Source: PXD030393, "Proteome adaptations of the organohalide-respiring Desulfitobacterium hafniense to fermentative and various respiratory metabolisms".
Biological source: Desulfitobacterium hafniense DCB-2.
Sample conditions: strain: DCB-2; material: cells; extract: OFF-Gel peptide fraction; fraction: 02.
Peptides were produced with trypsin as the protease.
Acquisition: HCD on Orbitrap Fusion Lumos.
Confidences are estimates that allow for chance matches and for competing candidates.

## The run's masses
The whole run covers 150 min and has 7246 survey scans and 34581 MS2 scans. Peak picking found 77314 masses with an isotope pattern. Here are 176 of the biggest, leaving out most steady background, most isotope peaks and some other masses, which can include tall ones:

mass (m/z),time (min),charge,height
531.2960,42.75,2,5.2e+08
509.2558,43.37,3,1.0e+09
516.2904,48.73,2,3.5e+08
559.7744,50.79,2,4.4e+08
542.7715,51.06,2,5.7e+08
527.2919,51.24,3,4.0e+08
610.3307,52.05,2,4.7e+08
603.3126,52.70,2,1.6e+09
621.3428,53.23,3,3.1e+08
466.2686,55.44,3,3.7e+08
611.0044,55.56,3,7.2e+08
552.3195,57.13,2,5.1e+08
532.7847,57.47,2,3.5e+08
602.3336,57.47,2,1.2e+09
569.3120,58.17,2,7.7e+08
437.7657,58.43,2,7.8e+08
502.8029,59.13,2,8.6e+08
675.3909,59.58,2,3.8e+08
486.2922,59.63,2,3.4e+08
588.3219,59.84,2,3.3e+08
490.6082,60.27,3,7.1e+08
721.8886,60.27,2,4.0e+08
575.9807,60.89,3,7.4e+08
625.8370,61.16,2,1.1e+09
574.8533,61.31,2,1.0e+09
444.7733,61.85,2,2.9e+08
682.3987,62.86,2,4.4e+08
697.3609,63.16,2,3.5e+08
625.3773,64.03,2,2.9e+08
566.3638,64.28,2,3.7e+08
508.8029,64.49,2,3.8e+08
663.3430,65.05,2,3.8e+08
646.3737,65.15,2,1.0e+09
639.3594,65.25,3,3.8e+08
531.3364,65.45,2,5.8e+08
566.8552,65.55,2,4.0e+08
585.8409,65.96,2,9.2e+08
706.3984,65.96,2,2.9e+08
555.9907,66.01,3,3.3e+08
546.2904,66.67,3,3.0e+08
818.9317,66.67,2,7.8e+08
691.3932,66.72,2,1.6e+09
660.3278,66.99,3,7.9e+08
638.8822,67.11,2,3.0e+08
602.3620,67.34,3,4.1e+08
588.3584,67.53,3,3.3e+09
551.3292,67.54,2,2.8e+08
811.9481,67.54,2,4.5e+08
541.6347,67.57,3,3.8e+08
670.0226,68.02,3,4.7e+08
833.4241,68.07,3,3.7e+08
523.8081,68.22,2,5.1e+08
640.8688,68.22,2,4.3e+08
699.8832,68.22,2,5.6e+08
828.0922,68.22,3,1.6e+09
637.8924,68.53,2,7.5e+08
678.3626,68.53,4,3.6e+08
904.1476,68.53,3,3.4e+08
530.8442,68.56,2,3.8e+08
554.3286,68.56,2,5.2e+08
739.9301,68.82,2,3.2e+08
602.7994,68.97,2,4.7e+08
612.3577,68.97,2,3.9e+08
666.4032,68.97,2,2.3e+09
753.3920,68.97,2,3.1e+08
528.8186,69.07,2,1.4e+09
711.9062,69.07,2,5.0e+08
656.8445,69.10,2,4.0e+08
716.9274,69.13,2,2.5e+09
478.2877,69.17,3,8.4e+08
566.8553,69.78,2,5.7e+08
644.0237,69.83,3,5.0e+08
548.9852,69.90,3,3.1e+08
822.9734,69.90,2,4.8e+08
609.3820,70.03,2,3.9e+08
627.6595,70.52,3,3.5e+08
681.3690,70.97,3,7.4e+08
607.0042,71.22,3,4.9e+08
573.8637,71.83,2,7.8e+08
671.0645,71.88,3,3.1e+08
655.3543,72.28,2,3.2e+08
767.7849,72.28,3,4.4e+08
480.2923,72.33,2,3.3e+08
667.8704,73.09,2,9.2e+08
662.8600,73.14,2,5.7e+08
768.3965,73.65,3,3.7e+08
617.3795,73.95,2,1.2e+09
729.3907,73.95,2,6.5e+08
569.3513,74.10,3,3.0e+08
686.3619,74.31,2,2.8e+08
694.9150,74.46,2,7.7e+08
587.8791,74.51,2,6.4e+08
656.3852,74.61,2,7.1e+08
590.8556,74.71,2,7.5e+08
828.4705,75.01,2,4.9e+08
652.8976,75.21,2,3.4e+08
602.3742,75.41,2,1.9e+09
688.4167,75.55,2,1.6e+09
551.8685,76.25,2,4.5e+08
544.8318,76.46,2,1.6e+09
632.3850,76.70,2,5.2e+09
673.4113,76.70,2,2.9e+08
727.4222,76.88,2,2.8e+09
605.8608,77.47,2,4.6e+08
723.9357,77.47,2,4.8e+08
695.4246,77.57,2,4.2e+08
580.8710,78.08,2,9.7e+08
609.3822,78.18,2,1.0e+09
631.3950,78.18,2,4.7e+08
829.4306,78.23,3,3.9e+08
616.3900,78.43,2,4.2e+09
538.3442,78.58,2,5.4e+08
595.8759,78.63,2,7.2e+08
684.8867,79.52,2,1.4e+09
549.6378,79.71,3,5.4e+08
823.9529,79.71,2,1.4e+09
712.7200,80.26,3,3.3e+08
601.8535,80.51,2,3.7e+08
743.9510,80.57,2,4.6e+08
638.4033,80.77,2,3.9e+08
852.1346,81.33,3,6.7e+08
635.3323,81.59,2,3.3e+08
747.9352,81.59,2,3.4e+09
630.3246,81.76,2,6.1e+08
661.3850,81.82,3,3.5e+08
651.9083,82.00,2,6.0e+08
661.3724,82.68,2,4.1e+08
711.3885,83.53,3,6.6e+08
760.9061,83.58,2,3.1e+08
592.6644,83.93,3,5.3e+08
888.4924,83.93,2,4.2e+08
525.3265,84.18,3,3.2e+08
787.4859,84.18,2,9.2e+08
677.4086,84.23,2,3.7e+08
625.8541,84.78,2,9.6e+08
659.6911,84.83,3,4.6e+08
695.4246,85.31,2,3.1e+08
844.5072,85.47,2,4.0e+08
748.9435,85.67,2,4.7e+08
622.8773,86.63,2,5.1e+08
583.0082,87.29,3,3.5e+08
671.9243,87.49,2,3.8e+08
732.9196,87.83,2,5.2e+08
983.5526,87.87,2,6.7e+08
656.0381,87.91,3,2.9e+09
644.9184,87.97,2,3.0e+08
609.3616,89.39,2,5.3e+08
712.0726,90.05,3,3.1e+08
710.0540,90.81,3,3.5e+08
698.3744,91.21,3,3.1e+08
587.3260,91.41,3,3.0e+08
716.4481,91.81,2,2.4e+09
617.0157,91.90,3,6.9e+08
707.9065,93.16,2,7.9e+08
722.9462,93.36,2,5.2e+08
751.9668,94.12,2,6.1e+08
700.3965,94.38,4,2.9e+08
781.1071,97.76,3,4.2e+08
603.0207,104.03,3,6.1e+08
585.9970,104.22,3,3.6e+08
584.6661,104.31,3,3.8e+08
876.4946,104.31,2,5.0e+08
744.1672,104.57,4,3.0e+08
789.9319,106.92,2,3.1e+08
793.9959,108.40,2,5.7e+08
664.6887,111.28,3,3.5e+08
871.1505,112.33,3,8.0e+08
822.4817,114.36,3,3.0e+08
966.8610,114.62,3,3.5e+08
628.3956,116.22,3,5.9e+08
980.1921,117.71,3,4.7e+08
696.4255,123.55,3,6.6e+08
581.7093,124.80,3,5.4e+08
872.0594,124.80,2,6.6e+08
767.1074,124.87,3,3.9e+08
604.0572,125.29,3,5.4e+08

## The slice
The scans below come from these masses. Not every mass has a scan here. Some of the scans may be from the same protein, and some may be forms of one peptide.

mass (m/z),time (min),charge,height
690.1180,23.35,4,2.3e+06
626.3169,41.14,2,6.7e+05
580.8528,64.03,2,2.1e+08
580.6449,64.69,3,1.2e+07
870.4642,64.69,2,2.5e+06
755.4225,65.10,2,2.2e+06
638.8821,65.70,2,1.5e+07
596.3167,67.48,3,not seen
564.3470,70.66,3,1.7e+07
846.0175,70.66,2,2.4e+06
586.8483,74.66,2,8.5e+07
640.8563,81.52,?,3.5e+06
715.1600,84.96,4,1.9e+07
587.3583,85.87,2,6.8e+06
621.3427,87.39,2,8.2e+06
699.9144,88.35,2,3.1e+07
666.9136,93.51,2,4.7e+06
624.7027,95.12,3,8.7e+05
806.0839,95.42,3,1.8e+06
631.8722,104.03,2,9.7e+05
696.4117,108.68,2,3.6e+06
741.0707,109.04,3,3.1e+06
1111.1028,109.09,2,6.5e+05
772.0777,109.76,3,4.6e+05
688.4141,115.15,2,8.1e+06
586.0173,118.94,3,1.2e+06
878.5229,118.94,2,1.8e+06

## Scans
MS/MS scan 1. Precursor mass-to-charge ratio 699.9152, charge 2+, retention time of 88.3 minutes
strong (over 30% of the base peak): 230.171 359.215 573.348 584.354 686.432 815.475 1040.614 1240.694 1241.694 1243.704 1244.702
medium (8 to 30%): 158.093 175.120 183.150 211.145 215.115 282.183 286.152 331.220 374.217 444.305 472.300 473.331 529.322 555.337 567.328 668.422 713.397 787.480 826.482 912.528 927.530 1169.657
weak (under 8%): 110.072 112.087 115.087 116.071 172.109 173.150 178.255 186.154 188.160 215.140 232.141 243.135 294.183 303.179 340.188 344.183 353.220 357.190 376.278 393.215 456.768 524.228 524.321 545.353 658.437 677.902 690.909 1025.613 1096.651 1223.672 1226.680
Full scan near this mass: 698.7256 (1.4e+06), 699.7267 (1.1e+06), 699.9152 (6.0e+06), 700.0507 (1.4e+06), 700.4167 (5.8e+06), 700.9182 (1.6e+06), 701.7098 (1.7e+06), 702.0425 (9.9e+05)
Call: [+229.1629]-ELTLEPIAAGR
P(correct): 99%
Source protein: Cell division protein (Dhaf_2994, B8FYU4)
What each peak is:
112.087 → immonium R-NH3
158.093 → y1-NH3
175.120 → y1
183.150 → internal PI-CO
211.145 → internal PI
215.115 → y2-NH3
215.140 → internal LT
230.171 → whole tag
232.141 → y2
243.135 → internal LE
282.183 → internal PIA
286.152 → y3-NH3
303.179 → y3
331.220 → a1
340.188 → internal LEP
344.183 → internal TLE
353.220 → internal PIAA
357.190 → y4-NH3
359.215 → b1
374.217 → y4
444.305 → a2
472.300 → b2
545.353 → a3
555.337 → b3-H2O
567.328 → y6-NH3
573.348 → b3
584.354 → y6
658.437 → a4
668.422 → b4-H2O
686.432 → b4
690.909 → parent-H2O^2
713.397 → y7
787.480 → a5
815.475 → b5
826.482 → y8
912.528 → b6
927.530 → y9
1025.613 → b7
1040.614 → y10
1096.651 → b8

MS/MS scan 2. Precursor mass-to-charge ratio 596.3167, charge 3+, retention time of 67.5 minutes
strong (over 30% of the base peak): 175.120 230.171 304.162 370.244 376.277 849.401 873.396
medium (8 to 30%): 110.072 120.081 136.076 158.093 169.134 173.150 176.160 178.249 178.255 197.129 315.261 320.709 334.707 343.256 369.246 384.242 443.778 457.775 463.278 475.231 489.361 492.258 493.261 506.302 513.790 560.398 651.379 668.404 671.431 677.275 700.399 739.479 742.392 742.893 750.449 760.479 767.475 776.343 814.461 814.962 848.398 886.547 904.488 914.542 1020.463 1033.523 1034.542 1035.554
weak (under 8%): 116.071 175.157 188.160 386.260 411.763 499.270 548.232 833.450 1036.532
Call: [+229.1629]-RPGQVFPVEEDER
P(correct): 99%
Source protein: Peptidase U32 (Dhaf_3558, B8FQB5)
What each peak is:
120.081 → immonium F
158.093 → y1-NH3
175.120 → y1
230.171 → whole tag
304.162 → y2
334.707 → b4^2
384.242 → b5^2
457.775 → b6^2
506.302 → b7^2
548.232 → y4
651.379 → b4-NH3
668.404 → b4
677.275 → y5
739.479 → a5
742.392 → b11^2
742.893 → b11^2 M+1
750.449 → b5-NH3
767.475 → b5
776.343 → y6
873.396 → y7
886.547 → a6
914.542 → b6
1020.463 → y8

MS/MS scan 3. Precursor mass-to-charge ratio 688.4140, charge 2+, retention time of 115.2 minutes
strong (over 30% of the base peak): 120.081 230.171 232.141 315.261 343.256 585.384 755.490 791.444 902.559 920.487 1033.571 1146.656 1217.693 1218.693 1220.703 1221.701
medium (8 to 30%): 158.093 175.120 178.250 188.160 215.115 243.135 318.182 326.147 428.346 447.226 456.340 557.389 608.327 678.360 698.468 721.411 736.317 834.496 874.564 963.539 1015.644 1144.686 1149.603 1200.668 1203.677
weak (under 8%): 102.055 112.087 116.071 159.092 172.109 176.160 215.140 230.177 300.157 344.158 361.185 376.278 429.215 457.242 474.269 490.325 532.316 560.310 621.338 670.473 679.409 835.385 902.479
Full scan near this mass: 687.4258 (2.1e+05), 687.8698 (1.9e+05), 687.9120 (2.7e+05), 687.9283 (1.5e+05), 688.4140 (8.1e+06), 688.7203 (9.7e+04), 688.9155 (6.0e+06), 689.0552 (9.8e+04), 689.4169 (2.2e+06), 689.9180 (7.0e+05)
Call: [+229.1629]-LIELGFLEGR
P(correct): 99%
Source protein: Adenine phosphoribosyltransferase (apt, B8FQU0)
What each peak is:
102.055 → immonium E
112.087 → immonium R-NH3
120.081 → immonium F
158.093 → y1-NH3
175.120 → y1
215.115 → y2-NH3
215.140 → internal IE-CO
230.171 → whole tag
232.141 → y2
243.135 → internal IE
300.157 → internal ELG
315.261 → a1
318.182 → internal LGF
343.256 → b1
344.158 → y3-NH3
361.185 → y3
428.346 → a2
447.226 → internal ELGF
456.340 → b2
457.242 → y4-NH3
474.269 → y4
557.389 → a3
585.384 → b3
621.338 → y5
670.473 → a4
678.360 → y6
679.409 → parent-H2O^2
698.468 → b4
755.490 → b5
791.444 → y7
874.564 → a6
902.479 → y8-H2O
902.559 → b6
920.487 → y8
1015.644 → b7
1033.571 → y9
1144.686 → b8

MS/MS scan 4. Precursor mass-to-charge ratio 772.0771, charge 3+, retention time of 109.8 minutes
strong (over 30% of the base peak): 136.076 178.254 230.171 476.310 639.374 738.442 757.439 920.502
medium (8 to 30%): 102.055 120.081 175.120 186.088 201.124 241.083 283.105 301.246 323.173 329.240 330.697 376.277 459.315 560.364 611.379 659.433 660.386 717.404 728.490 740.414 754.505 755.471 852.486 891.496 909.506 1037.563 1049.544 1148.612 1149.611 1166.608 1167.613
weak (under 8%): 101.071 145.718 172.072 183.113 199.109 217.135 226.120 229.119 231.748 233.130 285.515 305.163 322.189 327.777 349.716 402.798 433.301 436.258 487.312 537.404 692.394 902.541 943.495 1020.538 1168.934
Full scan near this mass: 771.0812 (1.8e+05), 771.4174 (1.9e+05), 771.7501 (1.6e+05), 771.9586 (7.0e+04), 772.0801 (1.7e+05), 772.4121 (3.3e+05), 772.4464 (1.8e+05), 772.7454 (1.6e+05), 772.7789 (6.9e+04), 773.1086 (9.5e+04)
Call: [+229.1629]-VFYVNGQEVEYPPQIFR
P(correct): 99%
Source protein: Cell division protein (Dhaf_2994, B8FYU4)
What each peak is:
101.071 → immonium Q
102.055 → immonium E
120.081 → immonium F
136.076 → immonium Y
172.072 → internal NG
175.120 → y1
186.088 → internal GQ
201.124 → internal EV-CO
226.120 → internal PQ
229.119 → internal EV
230.171 → whole tag
301.246 → a1
305.163 → y2-NH3
322.189 → y2
323.173 → internal PPQ
329.240 → b1
330.697 → y5^2
436.258 → internal PPQI
476.310 → b2
611.379 → a3
639.374 → b3
660.386 → y5
738.442 → b4
740.414 → y6-NH3
757.439 → y6
852.486 → b5
891.496 → b6-H2O
909.506 → b6
920.502 → y7
1020.538 → b7-NH3
1037.563 → b7
1049.544 → y8
1148.612 → y9
1149.611 → y9 M+1
1166.608 → b8
1167.613 → b8 M+1

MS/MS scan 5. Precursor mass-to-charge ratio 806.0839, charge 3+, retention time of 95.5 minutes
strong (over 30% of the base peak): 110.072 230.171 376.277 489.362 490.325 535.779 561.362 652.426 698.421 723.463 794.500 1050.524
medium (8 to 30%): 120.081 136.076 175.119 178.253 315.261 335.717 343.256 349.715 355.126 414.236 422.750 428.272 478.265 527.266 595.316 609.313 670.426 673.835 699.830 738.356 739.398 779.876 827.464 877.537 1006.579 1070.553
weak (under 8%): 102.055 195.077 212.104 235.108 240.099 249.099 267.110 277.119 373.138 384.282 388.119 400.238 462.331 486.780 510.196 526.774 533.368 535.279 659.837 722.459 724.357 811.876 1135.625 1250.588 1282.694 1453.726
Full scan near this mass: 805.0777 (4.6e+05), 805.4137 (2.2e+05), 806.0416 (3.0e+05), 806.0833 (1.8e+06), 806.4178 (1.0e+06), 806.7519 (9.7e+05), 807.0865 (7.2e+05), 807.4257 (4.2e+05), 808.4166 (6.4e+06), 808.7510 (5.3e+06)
Call: [+229.1629]-IFAHEQDFEEM[+15.9949]AAYLK[+229.1629]
P(correct): 99%
Source protein: Peptidase U32 (Dhaf_3558, B8FQB5)
What each peak is:
102.055 → immonium E
110.072 → immonium H
120.081 → immonium F
136.076 → immonium Y
230.171 → whole tag
235.108 → internal AY
249.099 → internal HE-H2O
267.110 → internal HE
277.119 → internal FE
315.261 → a1
343.256 → b1
349.715 → b4^2
355.126 → internal EQD-H2O
373.138 → internal EQD
376.277 → y1
414.236 → b5^2
462.331 → a2
478.265 → b6^2
489.362 → y2
490.325 → b2
510.196 → internal HEQD
526.774 → b7-H2O^2
527.266 → b7-NH3^2
533.368 → a3
535.779 → b7^2
561.362 → b3
609.313 → b8^2
652.426 → y3
670.426 → a4
673.835 → b9^2
698.421 → b4
723.463 → y4
738.356 → b10^2
794.500 → y5
811.876 → b11^2
827.464 → b5
877.537 → y6-CH4SO
1006.579 → y7-CH4SO
1070.553 → b7
1135.625 → y8-CH4SO
1282.694 → y9-CH4SO

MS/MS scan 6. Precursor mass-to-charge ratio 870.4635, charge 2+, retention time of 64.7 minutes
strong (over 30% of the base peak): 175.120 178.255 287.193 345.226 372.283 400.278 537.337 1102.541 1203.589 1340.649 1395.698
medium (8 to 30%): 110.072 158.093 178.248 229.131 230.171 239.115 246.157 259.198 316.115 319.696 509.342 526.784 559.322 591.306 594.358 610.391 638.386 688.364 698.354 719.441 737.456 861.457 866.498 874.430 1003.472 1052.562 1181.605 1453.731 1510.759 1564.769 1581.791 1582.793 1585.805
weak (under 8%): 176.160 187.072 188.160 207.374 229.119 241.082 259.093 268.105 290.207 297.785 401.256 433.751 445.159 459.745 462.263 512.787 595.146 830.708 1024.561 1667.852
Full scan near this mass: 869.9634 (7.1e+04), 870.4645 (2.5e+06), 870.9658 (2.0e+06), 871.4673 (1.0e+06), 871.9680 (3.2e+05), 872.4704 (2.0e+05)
Call: [+229.1629]-GIHTVEGEEVDVAR
P(correct): 99%
Source protein: Peptidase U32 (Dhaf_3558, B8FQB5)
What each peak is:
110.072 → immonium H
158.093 → y1-NH3
175.120 → y1
187.072 → internal EG
229.119 → internal VE
229.131 → y2-NH3
230.171 → whole tag
239.115 → internal HT
241.082 → internal EE-H2O
246.157 → y2
259.093 → internal EE
259.198 → a1
287.193 → b1
316.115 → internal EGE
345.226 → y3
372.283 → a2
400.278 → b2
445.159 → internal EGEE
462.263 → b7^2
509.342 → a3
526.784 → b8^2
537.337 → b3
559.322 → y5
591.306 → b9^2
610.391 → a4
638.386 → b4
688.364 → y6
698.354 → b11^2
719.441 → b5-H2O
737.456 → b5
861.457 → parent-H2O^2
866.498 → b6
874.430 → y8
1003.472 → y9
1024.561 → a8
1052.562 → b8
1102.541 → y10
1181.605 → b9
1203.589 → y11
1340.649 → y12
1395.698 → b11
1453.731 → y13

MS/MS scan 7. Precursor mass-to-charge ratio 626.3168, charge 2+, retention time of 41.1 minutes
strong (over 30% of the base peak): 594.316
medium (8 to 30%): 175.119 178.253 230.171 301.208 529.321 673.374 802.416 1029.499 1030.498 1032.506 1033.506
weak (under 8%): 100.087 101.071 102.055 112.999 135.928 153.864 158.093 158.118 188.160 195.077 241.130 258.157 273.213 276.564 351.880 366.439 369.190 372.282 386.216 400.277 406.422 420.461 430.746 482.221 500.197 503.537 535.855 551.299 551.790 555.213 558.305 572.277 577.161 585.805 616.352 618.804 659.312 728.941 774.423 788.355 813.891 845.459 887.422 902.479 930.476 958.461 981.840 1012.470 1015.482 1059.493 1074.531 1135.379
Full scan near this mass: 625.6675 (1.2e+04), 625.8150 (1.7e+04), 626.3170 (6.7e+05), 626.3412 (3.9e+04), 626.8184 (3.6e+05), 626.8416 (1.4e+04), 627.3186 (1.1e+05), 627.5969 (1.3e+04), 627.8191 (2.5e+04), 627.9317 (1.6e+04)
Call: [+229.1629]-AVESGEQM[+15.9949]R
P(correct): 99%
Source protein: Phospho-2-dehydro-3-deoxyheptonate aldolase (Dhaf_1152, B8G0Z6)
What each peak is:
101.071 → immonium Q
102.055 → immonium E
158.093 → y1-NH3
175.119 → y1
230.171 → whole tag
258.157 → y2-CH4SO
273.213 → a1
301.208 → b1
372.282 → a2
386.216 → y3-CH4SO
400.277 → b2
529.321 → b3
572.277 → y5-CH4SO
594.316 → parent-CH4SO^2
616.352 → b4
659.312 → y6-CH4SO
673.374 → b5
774.423 → a6
788.355 → y7-CH4SO
802.416 → b6
887.422 → y8-CH4SO
902.479 → a7
930.476 → b7
1059.493 → b8-H2O

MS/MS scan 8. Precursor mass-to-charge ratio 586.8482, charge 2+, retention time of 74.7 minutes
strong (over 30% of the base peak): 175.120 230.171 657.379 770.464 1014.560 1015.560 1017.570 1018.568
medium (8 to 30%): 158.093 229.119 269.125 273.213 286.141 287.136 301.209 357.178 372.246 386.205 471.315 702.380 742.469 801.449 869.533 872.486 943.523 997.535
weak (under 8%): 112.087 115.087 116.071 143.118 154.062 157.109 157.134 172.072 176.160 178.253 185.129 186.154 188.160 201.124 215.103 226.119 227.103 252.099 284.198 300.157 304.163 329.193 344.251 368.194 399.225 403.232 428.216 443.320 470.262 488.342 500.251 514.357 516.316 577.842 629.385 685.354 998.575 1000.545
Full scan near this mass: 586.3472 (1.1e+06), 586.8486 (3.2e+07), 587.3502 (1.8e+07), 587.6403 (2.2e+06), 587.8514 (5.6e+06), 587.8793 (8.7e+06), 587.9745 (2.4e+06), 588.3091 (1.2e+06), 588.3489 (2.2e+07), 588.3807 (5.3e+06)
Call: [+229.1629]-AAVDAIVER
P(correct): 99%
Source protein: Adenine phosphoribosyltransferase (apt, B8FQU0)
What each peak is:
112.087 → immonium R-NH3
157.109 → y1-H2O
157.134 → internal AI-CO
158.093 → y1-NH3
175.120 → y1
185.129 → internal AI
201.124 → internal VE-CO
215.103 → internal VD
229.119 → internal VE
230.171 → whole tag
273.213 → a1
284.198 → internal AIV
286.141 → internal AVD
287.136 → y2-NH3
300.157 → internal DAI
301.209 → b1
304.163 → y2
344.251 → a2
357.178 → internal AVDA
372.246 → b2
386.205 → y3-NH3
399.225 → internal VDAI
403.232 → y3
443.320 → a3
471.315 → b3
516.316 → y4
577.842 → parent-H2O^2
629.385 → a5
657.379 → b5
685.354 → y6-NH3
702.380 → y6
742.469 → a6
770.464 → b6
801.449 → y7
869.533 → b7
872.486 → y8
998.575 → b8

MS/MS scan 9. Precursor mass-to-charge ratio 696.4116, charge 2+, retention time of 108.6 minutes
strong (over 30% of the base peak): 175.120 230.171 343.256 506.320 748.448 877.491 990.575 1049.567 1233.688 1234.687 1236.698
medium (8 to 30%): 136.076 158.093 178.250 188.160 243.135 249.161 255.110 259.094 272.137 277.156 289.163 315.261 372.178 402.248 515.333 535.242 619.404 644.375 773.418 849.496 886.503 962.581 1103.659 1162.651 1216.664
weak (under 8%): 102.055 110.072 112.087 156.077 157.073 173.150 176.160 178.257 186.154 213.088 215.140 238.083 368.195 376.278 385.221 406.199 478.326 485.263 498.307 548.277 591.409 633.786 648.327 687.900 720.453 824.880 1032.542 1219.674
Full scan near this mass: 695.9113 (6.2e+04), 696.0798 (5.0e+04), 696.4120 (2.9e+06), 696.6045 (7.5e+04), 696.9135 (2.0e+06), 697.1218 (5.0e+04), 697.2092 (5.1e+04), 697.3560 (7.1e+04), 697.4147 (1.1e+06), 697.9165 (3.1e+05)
Call: [+229.1629]-LYLEEILNR
P(correct): 99%
Source protein: DNA polymerase beta domain protein region (Dhaf_1803, B8FQF8)
What each peak is:
102.055 → immonium E
112.087 → immonium R-NH3
136.076 → immonium Y
158.093 → y1-NH3
175.120 → y1
215.140 → internal LE-CO
230.171 → whole tag
243.135 → internal LE
249.161 → internal YL-CO
259.094 → internal EE
272.137 → y2-NH3
277.156 → internal YL
289.163 → y2
315.261 → a1
343.256 → b1
372.178 → internal LEE
385.221 → y3-NH3
402.248 → y3
406.199 → internal YLE
478.326 → a2
485.263 → internal LEEI
498.307 → y4-NH3
506.320 → b2
515.333 → y4
535.242 → internal YLEE
591.409 → a3
619.404 → b3
644.375 → y5
687.900 → parent-NH3^2
720.453 → a4
748.448 → b4
773.418 → y6
849.496 → a5
877.491 → b5
886.503 → y7
962.581 → a6
990.575 → b6
1032.542 → y8-NH3
1049.567 → y8
1103.659 → b7

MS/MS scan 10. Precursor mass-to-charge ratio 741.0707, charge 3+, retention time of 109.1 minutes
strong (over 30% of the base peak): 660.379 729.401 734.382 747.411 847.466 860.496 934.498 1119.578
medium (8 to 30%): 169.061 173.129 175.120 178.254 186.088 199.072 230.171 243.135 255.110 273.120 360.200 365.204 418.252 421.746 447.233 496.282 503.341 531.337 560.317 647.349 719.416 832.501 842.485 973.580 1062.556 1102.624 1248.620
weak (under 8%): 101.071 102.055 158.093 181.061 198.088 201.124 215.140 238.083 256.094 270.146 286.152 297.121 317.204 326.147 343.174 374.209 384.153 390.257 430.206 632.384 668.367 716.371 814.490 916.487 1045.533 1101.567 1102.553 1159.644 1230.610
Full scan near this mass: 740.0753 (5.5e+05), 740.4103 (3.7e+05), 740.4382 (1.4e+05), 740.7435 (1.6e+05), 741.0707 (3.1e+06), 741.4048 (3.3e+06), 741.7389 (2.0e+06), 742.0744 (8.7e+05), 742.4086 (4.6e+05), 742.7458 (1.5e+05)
Call: [+229.1629]-STIESLLEGQSLSSLSGQR
P(correct): 99%
Source protein: Cell division protein (Dhaf_2994, B8FYU4)
What each peak is:
101.071 → immonium Q
102.055 → immonium E
158.093 → y1-NH3
173.129 → internal SL-CO
175.120 → y1
186.088 → internal GQ
201.124 → internal SL
215.140 → internal TI
230.171 → whole tag
243.135 → internal IE
255.110 → internal GQS-H2O
273.120 → internal GQS
286.152 → y2-NH3
317.204 → b1
343.174 → y3-NH3
360.200 → y3
390.257 → a2
418.252 → b2
430.206 → y4-NH3
447.233 → y4
503.341 → a3
531.337 → b3
560.317 → y5
632.384 → a4
647.349 → y6
660.379 → b4
716.371 → y7-H2O
719.416 → a5
729.401 → b5-H2O
734.382 → y7
747.411 → b5
832.501 → a6
842.485 → b6-H2O
847.466 → y8
860.496 → b6
916.487 → y9-H2O
934.498 → y9
973.580 → b7
1045.533 → y10-NH3
1062.556 → y10
1101.567 → y11-H2O
1102.553 → y11-NH3
1102.624 → b8
1119.578 → y11
1159.644 → b9
1230.610 → y12-H2O
1248.620 → y12

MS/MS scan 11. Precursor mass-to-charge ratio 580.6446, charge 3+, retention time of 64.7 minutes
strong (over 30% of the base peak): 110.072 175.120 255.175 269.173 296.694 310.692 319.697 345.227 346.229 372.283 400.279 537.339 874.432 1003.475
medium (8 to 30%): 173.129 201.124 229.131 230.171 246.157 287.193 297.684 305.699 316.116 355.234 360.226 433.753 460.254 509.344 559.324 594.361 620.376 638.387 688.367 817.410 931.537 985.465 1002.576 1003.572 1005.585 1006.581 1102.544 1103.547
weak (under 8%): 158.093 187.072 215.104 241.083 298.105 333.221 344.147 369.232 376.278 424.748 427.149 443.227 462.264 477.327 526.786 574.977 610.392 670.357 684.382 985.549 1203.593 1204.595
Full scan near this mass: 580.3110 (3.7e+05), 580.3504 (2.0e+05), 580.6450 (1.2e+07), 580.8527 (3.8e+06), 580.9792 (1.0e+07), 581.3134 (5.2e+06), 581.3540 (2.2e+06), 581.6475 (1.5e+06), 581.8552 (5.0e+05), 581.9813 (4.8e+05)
The same neutral mass as scan 6, in a different charge state and at about the same time. Shared peaks include scan 6's y2, y3, y5, y6, y8, y9, y10 and y11.
Call: [+229.1629]-GIHTVEGEEVDVAR
P(correct): 99%
Source protein: Peptidase U32 (Dhaf_3558, B8FQB5)
What each peak is:
110.072 → immonium H
158.093 → y1-NH3
173.129 → internal TV-CO
175.120 → y1
187.072 → internal EG
201.124 → internal TV
215.104 → internal VD
229.131 → y2-NH3
230.171 → whole tag
246.157 → y2
269.173 → b3^2
287.193 → b1
298.105 → internal EGE-H2O
310.692 → b4-H2O^2
316.116 → internal EGE
319.697 → b4^2
344.147 → internal EVD
345.227 → y3
360.226 → b5-H2O^2
369.232 → b5^2
372.283 → a2
400.279 → b2
424.748 → b6-H2O^2
433.753 → b6^2
443.227 → y4-NH3
460.254 → y4
462.264 → b7^2
509.344 → a3
526.786 → b8^2
537.339 → b3
559.324 → y5
610.392 → a4
620.376 → b4-H2O
638.387 → b4
670.357 → y6-H2O
688.367 → y6
817.410 → y7
874.432 → y8
985.465 → y9-H2O
1003.475 → y9
1102.544 → y10
1103.547 → y10 M+1
1203.593 → y11
1204.595 → y11 M+1

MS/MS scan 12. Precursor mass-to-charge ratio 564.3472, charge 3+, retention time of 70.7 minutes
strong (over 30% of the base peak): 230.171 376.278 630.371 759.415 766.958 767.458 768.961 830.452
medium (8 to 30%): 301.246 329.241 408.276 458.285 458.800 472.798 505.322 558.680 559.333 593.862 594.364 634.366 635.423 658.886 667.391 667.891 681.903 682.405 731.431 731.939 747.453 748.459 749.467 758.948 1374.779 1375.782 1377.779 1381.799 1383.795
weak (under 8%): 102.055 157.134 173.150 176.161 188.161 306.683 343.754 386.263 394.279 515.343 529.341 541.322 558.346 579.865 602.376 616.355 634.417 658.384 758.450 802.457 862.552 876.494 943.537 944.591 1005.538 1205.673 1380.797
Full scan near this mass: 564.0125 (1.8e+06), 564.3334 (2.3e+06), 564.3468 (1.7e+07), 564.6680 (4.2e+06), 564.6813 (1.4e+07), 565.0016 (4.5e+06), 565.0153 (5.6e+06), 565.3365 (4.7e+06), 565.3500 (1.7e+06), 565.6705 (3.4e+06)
Call: [+229.1629]-VK[+229.1629]EELEEK[+229.1629]
P(correct): 99%
Source protein: Cell division protein (Dhaf_2994, B8FYU4)
What each peak is:
102.055 → immonium E
230.171 → whole tag
301.246 → a1
329.241 → b1
343.754 → b2^2
376.278 → y1
408.276 → b3^2
472.798 → b4^2
505.322 → y2
529.341 → b5^2
558.346 → parent-H2O^3
593.862 → b6^2
594.364 → b6^2 M+1
616.355 → y3-H2O
634.366 → y3
658.384 → b7^2
658.886 → b7^2 M+1
681.903 → y7^2
682.405 → y7^2 M+1
747.453 → y4
876.494 → y5
944.591 → b4
1005.538 → y6

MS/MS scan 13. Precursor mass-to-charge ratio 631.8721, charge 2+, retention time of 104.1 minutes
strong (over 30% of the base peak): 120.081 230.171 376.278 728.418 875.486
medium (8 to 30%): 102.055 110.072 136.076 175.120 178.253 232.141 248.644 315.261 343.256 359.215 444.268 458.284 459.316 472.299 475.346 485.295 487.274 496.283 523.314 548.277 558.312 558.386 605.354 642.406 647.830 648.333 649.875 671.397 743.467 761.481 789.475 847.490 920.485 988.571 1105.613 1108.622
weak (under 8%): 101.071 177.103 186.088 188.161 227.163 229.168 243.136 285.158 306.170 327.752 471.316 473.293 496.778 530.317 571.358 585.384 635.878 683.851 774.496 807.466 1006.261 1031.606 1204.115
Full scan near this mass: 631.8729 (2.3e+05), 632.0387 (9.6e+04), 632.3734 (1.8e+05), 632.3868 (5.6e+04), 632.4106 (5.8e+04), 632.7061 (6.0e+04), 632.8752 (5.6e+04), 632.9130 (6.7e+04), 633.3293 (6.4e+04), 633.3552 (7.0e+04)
Against scan 3, this peptide measures about 113.08 Da lighter. Recurring here: that scan's b1, y1, y2 and y8. Moved by the same mass: that scan's b3 to 472.299 (b2 here), b4 to 585.384 (b3 here), b5 to 642.406 (b4 here), b6 to 789.475 (b5 here), b8 to 1031.606 (b7 here).
Call: [+229.1629]-IELGFLEGR
P(correct): 99%
Source protein: Adenine phosphoribosyltransferase (apt, B8FQU0)
What each peak is:
102.055 → immonium E
120.081 → immonium F
175.120 → y1
230.171 → whole tag
232.141 → y2
315.261 → a1
343.256 → b1
472.299 → b2
585.384 → b3
642.406 → b4
761.481 → a5
789.475 → b5
920.485 → y8
1031.606 → b7

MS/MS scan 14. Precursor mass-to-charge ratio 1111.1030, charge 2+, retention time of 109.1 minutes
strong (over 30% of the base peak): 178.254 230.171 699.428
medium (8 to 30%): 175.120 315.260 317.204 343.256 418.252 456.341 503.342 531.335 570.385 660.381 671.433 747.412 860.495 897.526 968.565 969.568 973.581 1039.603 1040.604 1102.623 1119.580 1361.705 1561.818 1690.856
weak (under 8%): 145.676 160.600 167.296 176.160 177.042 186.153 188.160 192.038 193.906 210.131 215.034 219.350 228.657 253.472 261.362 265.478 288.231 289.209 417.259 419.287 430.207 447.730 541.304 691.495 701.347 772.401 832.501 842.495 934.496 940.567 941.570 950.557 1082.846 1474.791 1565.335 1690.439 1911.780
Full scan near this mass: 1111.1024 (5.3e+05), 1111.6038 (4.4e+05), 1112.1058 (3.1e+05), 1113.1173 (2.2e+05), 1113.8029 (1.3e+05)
The same neutral mass as scan 10, at another charge and at about the same time. Recurring here: scan 10's b4, b5, b6, b7, b8, y1, y9 and y11.
Call: [+229.1629]-STIESLLEGQSLSSLSGQR
P(correct): 99%
Source protein: Cell division protein (Dhaf_2994, B8FYU4)
What each peak is:
175.120 → y1
230.171 → whole tag
289.209 → a1
317.204 → b1
418.252 → b2
430.207 → y4-NH3
503.342 → a3
531.335 → b3
660.381 → b4
747.412 → b5
832.501 → a6
860.495 → b6
934.496 → y9
973.581 → b7
1102.623 → b8
1119.580 → y11
1361.705 → y13
1474.791 → y14
1561.818 → y15
1690.856 → y16

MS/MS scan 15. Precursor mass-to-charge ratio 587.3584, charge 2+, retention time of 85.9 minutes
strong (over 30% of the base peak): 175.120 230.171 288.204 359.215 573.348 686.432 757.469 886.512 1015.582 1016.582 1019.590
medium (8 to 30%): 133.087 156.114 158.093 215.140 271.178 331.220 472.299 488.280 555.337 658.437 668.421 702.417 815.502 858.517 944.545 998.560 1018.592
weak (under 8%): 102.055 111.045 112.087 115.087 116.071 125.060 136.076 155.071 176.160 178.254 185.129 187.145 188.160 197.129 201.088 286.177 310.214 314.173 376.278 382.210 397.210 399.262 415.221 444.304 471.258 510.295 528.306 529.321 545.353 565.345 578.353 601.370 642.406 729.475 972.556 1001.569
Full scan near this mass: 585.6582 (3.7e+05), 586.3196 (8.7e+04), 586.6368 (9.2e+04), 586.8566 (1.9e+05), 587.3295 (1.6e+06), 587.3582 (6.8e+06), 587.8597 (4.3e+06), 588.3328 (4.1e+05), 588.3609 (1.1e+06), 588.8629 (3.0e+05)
Call: [+229.1629]-ELTLAEIR
P(correct): 99%
Source protein: Peptidase U32 (Dhaf_3558, B8FQB5)
What each peak is:
102.055 → immonium E
112.087 → immonium R-NH3
158.093 → y1-NH3
175.120 → y1
185.129 → internal LA
187.145 → internal LT-CO
197.129 → internal LT-H2O
201.088 → internal AE
215.140 → internal LT
230.171 → whole tag
271.178 → y2-NH3
286.177 → internal TLA
288.204 → y2
314.173 → internal LAE
331.220 → a1
359.215 → b1
399.262 → internal LTLA
415.221 → internal TLAE
444.304 → a2
471.258 → y4-NH3
472.299 → b2
488.280 → y4
545.353 → a3
555.337 → b3-H2O
573.348 → b3
578.353 → parent-H2O^2
601.370 → y5
658.437 → a4
668.421 → b4-H2O
686.432 → b4
702.417 → y6
729.475 → a5
757.469 → b5
815.502 → y7
858.517 → a6
886.512 → b6

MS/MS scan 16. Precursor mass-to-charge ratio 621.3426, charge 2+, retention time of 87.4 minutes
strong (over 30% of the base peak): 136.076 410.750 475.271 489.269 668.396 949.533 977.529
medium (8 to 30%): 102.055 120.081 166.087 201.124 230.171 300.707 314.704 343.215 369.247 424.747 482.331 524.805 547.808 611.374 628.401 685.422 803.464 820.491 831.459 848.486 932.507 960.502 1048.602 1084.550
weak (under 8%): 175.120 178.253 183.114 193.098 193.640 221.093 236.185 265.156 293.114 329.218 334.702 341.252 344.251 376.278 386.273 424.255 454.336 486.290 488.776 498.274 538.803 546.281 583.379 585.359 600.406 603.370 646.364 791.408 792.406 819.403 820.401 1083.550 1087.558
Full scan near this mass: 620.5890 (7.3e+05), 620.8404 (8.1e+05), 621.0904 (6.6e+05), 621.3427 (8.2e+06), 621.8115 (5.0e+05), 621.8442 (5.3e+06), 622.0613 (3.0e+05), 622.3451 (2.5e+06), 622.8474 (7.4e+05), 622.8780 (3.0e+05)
Call: [+229.1629]-RLEGYEVF
P(correct): 99%
Source protein: Adenine phosphoribosyltransferase (apt, B8FQU0)
What each peak is:
102.055 → immonium E
120.081 → immonium F
136.076 → immonium Y
166.087 → y1
193.098 → internal GY-CO
221.093 → internal GY
230.171 → whole tag
265.156 → y2
293.114 → internal YE
334.702 → b4-NH3^2
343.215 → b4^2
386.273 → b1
424.747 → b5^2
482.331 → b2-NH3
489.269 → b6^2
538.803 → b7^2
600.406 → a3
611.374 → b3-NH3
628.401 → b3
668.396 → b4-NH3
685.422 → b4
820.491 → a5
831.459 → b5-NH3
848.486 → b5
949.533 → a6
960.502 → b6-NH3
977.529 → b6

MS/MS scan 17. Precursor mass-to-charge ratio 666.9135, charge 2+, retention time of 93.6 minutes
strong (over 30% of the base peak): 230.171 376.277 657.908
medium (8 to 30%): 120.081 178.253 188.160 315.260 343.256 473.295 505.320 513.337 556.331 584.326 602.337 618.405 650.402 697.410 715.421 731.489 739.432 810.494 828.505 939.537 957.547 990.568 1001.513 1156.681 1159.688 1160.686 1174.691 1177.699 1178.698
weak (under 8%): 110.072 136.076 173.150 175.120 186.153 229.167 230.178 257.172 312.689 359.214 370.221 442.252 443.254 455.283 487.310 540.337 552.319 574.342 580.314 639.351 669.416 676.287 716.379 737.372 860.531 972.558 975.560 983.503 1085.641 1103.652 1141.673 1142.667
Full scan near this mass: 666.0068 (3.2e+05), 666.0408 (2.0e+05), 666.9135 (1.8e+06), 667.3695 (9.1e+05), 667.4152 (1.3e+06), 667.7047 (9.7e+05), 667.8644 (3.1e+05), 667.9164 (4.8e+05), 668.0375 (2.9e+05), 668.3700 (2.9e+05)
Call: [+229.1629]-SVEGIIEK[+229.1629]
P(correct): 35%
Also possible: [+229.1629]-SVGEIIEK[+229.1629], probability 15%
Source protein: DNA 3'-5' helicase (DSY4636, Q24NG7), if the peptide is right
What each peak is under the best match:
230.171 → whole tag
376.277 → y1
487.310 → y2-H2O
505.320 → y2
574.342 → a4
584.326 → b4-H2O
602.337 → b4
618.405 → y3
657.908 → parent-H2O^2
697.410 → b5-H2O
715.421 → b5
731.489 → y4
810.494 → b6-H2O
828.505 → b6
939.537 → b7-H2O
957.547 → b7

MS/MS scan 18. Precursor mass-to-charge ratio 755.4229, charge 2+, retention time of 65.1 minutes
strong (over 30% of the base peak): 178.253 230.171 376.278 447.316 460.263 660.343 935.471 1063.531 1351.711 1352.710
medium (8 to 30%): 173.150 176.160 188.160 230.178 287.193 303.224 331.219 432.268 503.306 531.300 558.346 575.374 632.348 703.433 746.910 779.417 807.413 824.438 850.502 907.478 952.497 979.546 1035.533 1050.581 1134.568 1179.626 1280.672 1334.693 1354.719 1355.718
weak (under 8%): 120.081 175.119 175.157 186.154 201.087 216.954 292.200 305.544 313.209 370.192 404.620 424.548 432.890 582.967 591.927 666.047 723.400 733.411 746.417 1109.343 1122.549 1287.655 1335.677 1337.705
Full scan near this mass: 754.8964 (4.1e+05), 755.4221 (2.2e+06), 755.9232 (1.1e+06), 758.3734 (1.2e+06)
Call: [+229.1629]-TEAEFQQAK[+229.1629]
P(correct): 99%
Source protein: Circadian input-output histidine kinase CikA (Dhaf_4541, B8FWP4)
What each peak is:
120.081 → immonium F
201.087 → internal EA
230.171 → whole tag
303.224 → a1
331.219 → b1
376.278 → y1
432.268 → a2
447.316 → y2
460.263 → b2
503.306 → a3
531.300 → b3
558.346 → y3-NH3
575.374 → y3
632.348 → a4
660.343 → b4
703.433 → y4
746.417 → parent-H2O^2
746.910 → parent-NH3^2
779.417 → a5
807.413 → b5
850.502 → y5
907.478 → a6
935.471 → b6
979.546 → y6
1035.533 → a7
1050.581 → y7
1063.531 → b7
1134.568 → b8
1179.626 → y8

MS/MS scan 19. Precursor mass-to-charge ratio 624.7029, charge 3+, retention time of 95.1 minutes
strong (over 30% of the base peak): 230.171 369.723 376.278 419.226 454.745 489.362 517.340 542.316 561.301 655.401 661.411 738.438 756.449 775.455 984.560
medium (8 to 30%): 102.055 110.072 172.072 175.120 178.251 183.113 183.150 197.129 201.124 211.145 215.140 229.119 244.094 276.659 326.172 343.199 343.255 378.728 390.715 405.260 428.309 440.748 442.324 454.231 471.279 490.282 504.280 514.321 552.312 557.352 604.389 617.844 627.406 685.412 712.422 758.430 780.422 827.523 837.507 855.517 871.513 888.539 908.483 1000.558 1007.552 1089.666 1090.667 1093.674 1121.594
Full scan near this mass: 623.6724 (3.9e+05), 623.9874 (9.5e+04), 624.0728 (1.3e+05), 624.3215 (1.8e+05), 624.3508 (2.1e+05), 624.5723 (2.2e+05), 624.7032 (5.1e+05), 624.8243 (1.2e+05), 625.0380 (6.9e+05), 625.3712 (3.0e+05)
Call: [+229.1629]-PGSALTVELNGDIK[+229.1629]
P(correct): 99%
Source protein: Cell division protein (Dhaf_2994, B8FYU4)
What each peak is:
102.055 → immonium E
172.072 → internal NG
183.113 → internal TV-H2O
197.129 → internal LT-H2O
201.124 → internal TV
215.140 → internal LT
229.119 → internal VE
230.171 → whole tag
376.278 → y1
471.279 → b3
489.362 → y2
514.321 → a4
542.316 → b4
604.389 → y3
627.406 → a5
655.401 → b5
661.411 → y4
738.438 → b6-H2O
756.449 → b6
758.430 → y5-NH3
775.455 → y5
827.523 → a7
837.507 → b7-H2O
855.517 → b7
871.513 → y6-NH3
888.539 → y6
984.560 → b8
1000.558 → y7-NH3

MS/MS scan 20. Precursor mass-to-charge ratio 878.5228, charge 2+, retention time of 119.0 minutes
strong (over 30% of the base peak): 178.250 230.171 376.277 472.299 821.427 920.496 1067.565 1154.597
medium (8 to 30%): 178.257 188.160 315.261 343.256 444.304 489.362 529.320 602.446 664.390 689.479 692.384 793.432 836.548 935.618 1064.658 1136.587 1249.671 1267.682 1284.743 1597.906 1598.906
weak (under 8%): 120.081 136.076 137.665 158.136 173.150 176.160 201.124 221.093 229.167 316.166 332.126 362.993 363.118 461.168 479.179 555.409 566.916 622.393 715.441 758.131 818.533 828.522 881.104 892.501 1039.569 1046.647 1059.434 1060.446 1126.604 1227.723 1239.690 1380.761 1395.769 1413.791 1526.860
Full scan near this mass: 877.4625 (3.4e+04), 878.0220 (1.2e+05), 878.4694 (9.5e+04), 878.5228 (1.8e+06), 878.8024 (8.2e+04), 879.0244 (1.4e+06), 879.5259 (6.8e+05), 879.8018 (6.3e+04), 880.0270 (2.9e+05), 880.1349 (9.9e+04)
Call: [+229.1629]-LEGYEVFSLIK[+229.1629]
P(correct): 99%
Source protein: Adenine phosphoribosyltransferase (apt, B8FQU0)
What each peak is:
120.081 → immonium F
136.076 → immonium Y
201.124 → internal SL
221.093 → internal GY
230.171 → whole tag
315.261 → a1
343.256 → b1
376.277 → y1
444.304 → a2
472.299 → b2
479.179 → internal EGYE
489.362 → y2
529.320 → b3
602.446 → y3
664.390 → a4
689.479 → y4
692.384 → b4
793.432 → a5
818.533 → y5-H2O
821.427 → b5
836.548 → y5
892.501 → a6
920.496 → b6
935.618 → y6
1039.569 → a7
1046.647 → y7-H2O
1064.658 → y7
1067.565 → b7
1126.604 → a8
1136.587 → b8-H2O
1154.597 → b8
1227.723 → y8
1239.690 → a9
1249.671 → b9-H2O
1267.682 → b9
1284.743 → y9
1380.761 → b10
1395.769 → y10-H2O
1413.791 → y10

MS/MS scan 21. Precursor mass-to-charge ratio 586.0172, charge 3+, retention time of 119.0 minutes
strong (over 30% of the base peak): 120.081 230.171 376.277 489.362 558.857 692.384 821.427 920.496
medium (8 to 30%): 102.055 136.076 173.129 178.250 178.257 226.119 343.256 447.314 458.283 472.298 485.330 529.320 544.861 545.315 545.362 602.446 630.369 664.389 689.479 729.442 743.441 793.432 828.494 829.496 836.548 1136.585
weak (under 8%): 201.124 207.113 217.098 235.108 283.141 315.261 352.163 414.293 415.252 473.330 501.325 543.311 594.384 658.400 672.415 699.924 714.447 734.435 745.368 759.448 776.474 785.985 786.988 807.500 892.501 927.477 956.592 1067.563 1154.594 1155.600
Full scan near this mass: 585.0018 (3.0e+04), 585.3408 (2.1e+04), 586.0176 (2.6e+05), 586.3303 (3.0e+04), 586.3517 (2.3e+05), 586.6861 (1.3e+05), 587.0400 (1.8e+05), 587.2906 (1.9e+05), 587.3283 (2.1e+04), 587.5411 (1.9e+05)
Same neutral mass as scan 20, at another charge and at about the same time. Shared peaks include that scan's b6, b7, b8, y1, y2, y3, y4 and y5.
Call: [+229.1629]-LEGYEVFSLIK[+229.1629]
P(correct): 99%
Source protein: Adenine phosphoribosyltransferase (apt, B8FQU0)
What each peak is:
102.055 → immonium E
120.081 → immonium F
136.076 → immonium Y
173.129 → internal SL-CO
201.124 → internal SL
207.113 → internal FS-CO
217.098 → internal FS-H2O
230.171 → whole tag
235.108 → internal FS
315.261 → a1
343.256 → b1
376.277 → y1
472.298 → b2
489.362 → y2
501.325 → a3
529.320 → b3
602.446 → y3
664.389 → a4
689.479 → y4
692.384 → b4
793.432 → a5
821.427 → b5
836.548 → y5
892.501 → a6
920.496 → b6
1067.563 → b7
1136.585 → b8-H2O
1154.594 → b8
1155.600 → b8 M+1

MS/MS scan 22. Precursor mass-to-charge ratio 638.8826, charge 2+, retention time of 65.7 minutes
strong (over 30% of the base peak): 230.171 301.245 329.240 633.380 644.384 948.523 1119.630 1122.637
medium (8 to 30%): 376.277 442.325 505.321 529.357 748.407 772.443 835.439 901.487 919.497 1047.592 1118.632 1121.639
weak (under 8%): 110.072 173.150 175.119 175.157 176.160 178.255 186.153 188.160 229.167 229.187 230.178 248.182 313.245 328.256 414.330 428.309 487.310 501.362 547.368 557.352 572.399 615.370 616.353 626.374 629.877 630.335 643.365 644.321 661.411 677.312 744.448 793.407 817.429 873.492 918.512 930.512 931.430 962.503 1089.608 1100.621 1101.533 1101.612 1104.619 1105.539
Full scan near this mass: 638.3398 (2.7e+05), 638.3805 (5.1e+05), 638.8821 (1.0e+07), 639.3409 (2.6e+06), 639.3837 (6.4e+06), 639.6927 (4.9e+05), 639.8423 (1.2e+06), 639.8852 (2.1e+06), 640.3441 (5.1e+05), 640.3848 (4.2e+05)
Call: [+229.1629]-VLSDQEK[+229.1629]
P(correct): 99%
Source protein: Cell division protein (Dhaf_2994, B8FYU4)
What each peak is:
230.171 → whole tag
301.245 → a1
329.240 → b1
376.277 → y1
414.330 → a2
442.325 → b2
487.310 → y2-H2O
501.362 → a3
505.321 → y2
529.357 → b3
615.370 → y3-H2O
616.353 → y3-NH3
626.374 → b4-H2O
629.877 → parent-H2O^2
633.380 → y3
644.384 → b4
744.448 → a5
748.407 → y4
772.443 → b5
817.429 → y5-H2O
835.439 → y5
873.492 → a6
901.487 → b6
930.512 → y6-H2O
948.523 → y6

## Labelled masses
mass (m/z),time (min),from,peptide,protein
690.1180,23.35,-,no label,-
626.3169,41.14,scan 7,[+229.1629]-AVESGEQM[+15.9949]R,Phospho-2-dehydro-3-deoxyheptonate aldolase (B8G0Z6)
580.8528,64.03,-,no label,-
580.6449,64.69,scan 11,[+229.1629]-GIHTVEGEEVDVAR,Peptidase U32 (B8FQB5)
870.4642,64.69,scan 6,[+229.1629]-GIHTVEGEEVDVAR,Peptidase U32 (B8FQB5)
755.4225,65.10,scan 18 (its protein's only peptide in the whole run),[+229.1629]-TEAEFQQAK[+229.1629],Circadian input-output histidine kinase CikA (B8FWP4) (rests on one peptide)
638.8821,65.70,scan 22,[+229.1629]-VLSDQEK[+229.1629],Cell division protein (B8FYU4)
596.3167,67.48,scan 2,[+229.1629]-RPGQVFPVEEDER,Peptidase U32 (B8FQB5)
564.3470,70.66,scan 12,[+229.1629]-VK[+229.1629]EELEEK[+229.1629],Cell division protein (B8FYU4)
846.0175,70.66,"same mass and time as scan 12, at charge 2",[+229.1629]-VK[+229.1629]EELEEK[+229.1629],Cell division protein (B8FYU4)
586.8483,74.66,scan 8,[+229.1629]-AAVDAIVER,apt
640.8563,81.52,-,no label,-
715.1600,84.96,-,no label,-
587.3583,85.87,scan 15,[+229.1629]-ELTLAEIR,Peptidase U32 (B8FQB5)
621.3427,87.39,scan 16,[+229.1629]-RLEGYEVF,apt
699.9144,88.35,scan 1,[+229.1629]-ELTLEPIAAGR,Cell division protein (B8FYU4)
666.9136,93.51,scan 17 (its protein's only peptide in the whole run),[+229.1629]-SVEGIIEK[+229.1629] (only a guess),"DNA 3'-5' helicase (Q24NG7), if the peptide is right (rests on one peptide)"
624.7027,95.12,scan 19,[+229.1629]-PGSALTVELNGDIK[+229.1629],Cell division protein (B8FYU4)
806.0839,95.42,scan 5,[+229.1629]-IFAHEQDFEEM[+15.9949]AAYLK[+229.1629],Peptidase U32 (B8FQB5)
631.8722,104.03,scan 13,[+229.1629]-IELGFLEGR,apt
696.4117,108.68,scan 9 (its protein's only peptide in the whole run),[+229.1629]-LYLEEILNR,DNA polymerase beta domain protein region (B8FQF8) (rests on one peptide)
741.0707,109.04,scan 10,[+229.1629]-STIESLLEGQSLSSLSGQR,Cell division protein (B8FYU4)
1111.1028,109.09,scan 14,[+229.1629]-STIESLLEGQSLSSLSGQR,Cell division protein (B8FYU4)
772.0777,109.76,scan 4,[+229.1629]-VFYVNGQEVEYPPQIFR,Cell division protein (B8FYU4)
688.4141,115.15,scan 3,[+229.1629]-LIELGFLEGR,apt
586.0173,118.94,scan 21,[+229.1629]-LEGYEVFSLIK[+229.1629],apt
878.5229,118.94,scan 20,[+229.1629]-LEGYEVFSLIK[+229.1629],apt

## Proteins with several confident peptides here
- Scans 1, 4, 10, 12, 14, 19 and 22: 6 peptides of Cell division protein (Dhaf_2994, B8FYU4). These scans cover residues 59-66, 135-153, 187-197, 422-435, 606-622 and 629-635 of its 704 residues.
- Scans 2, 5, 6, 11 and 15: 4 peptides of Peptidase U32 (Dhaf_3558, B8FQB5). These scans cover residues 74-89, 149-156, 213-225 and 389-402 of its 430 residues.
- Scans 3, 8, 13, 16, 20 and 21: 5 peptides of Adenine phosphoribosyltransferase (apt, B8FQU0). These scans cover residues 35-43, 147-156 and 158-169 of its 170 residues.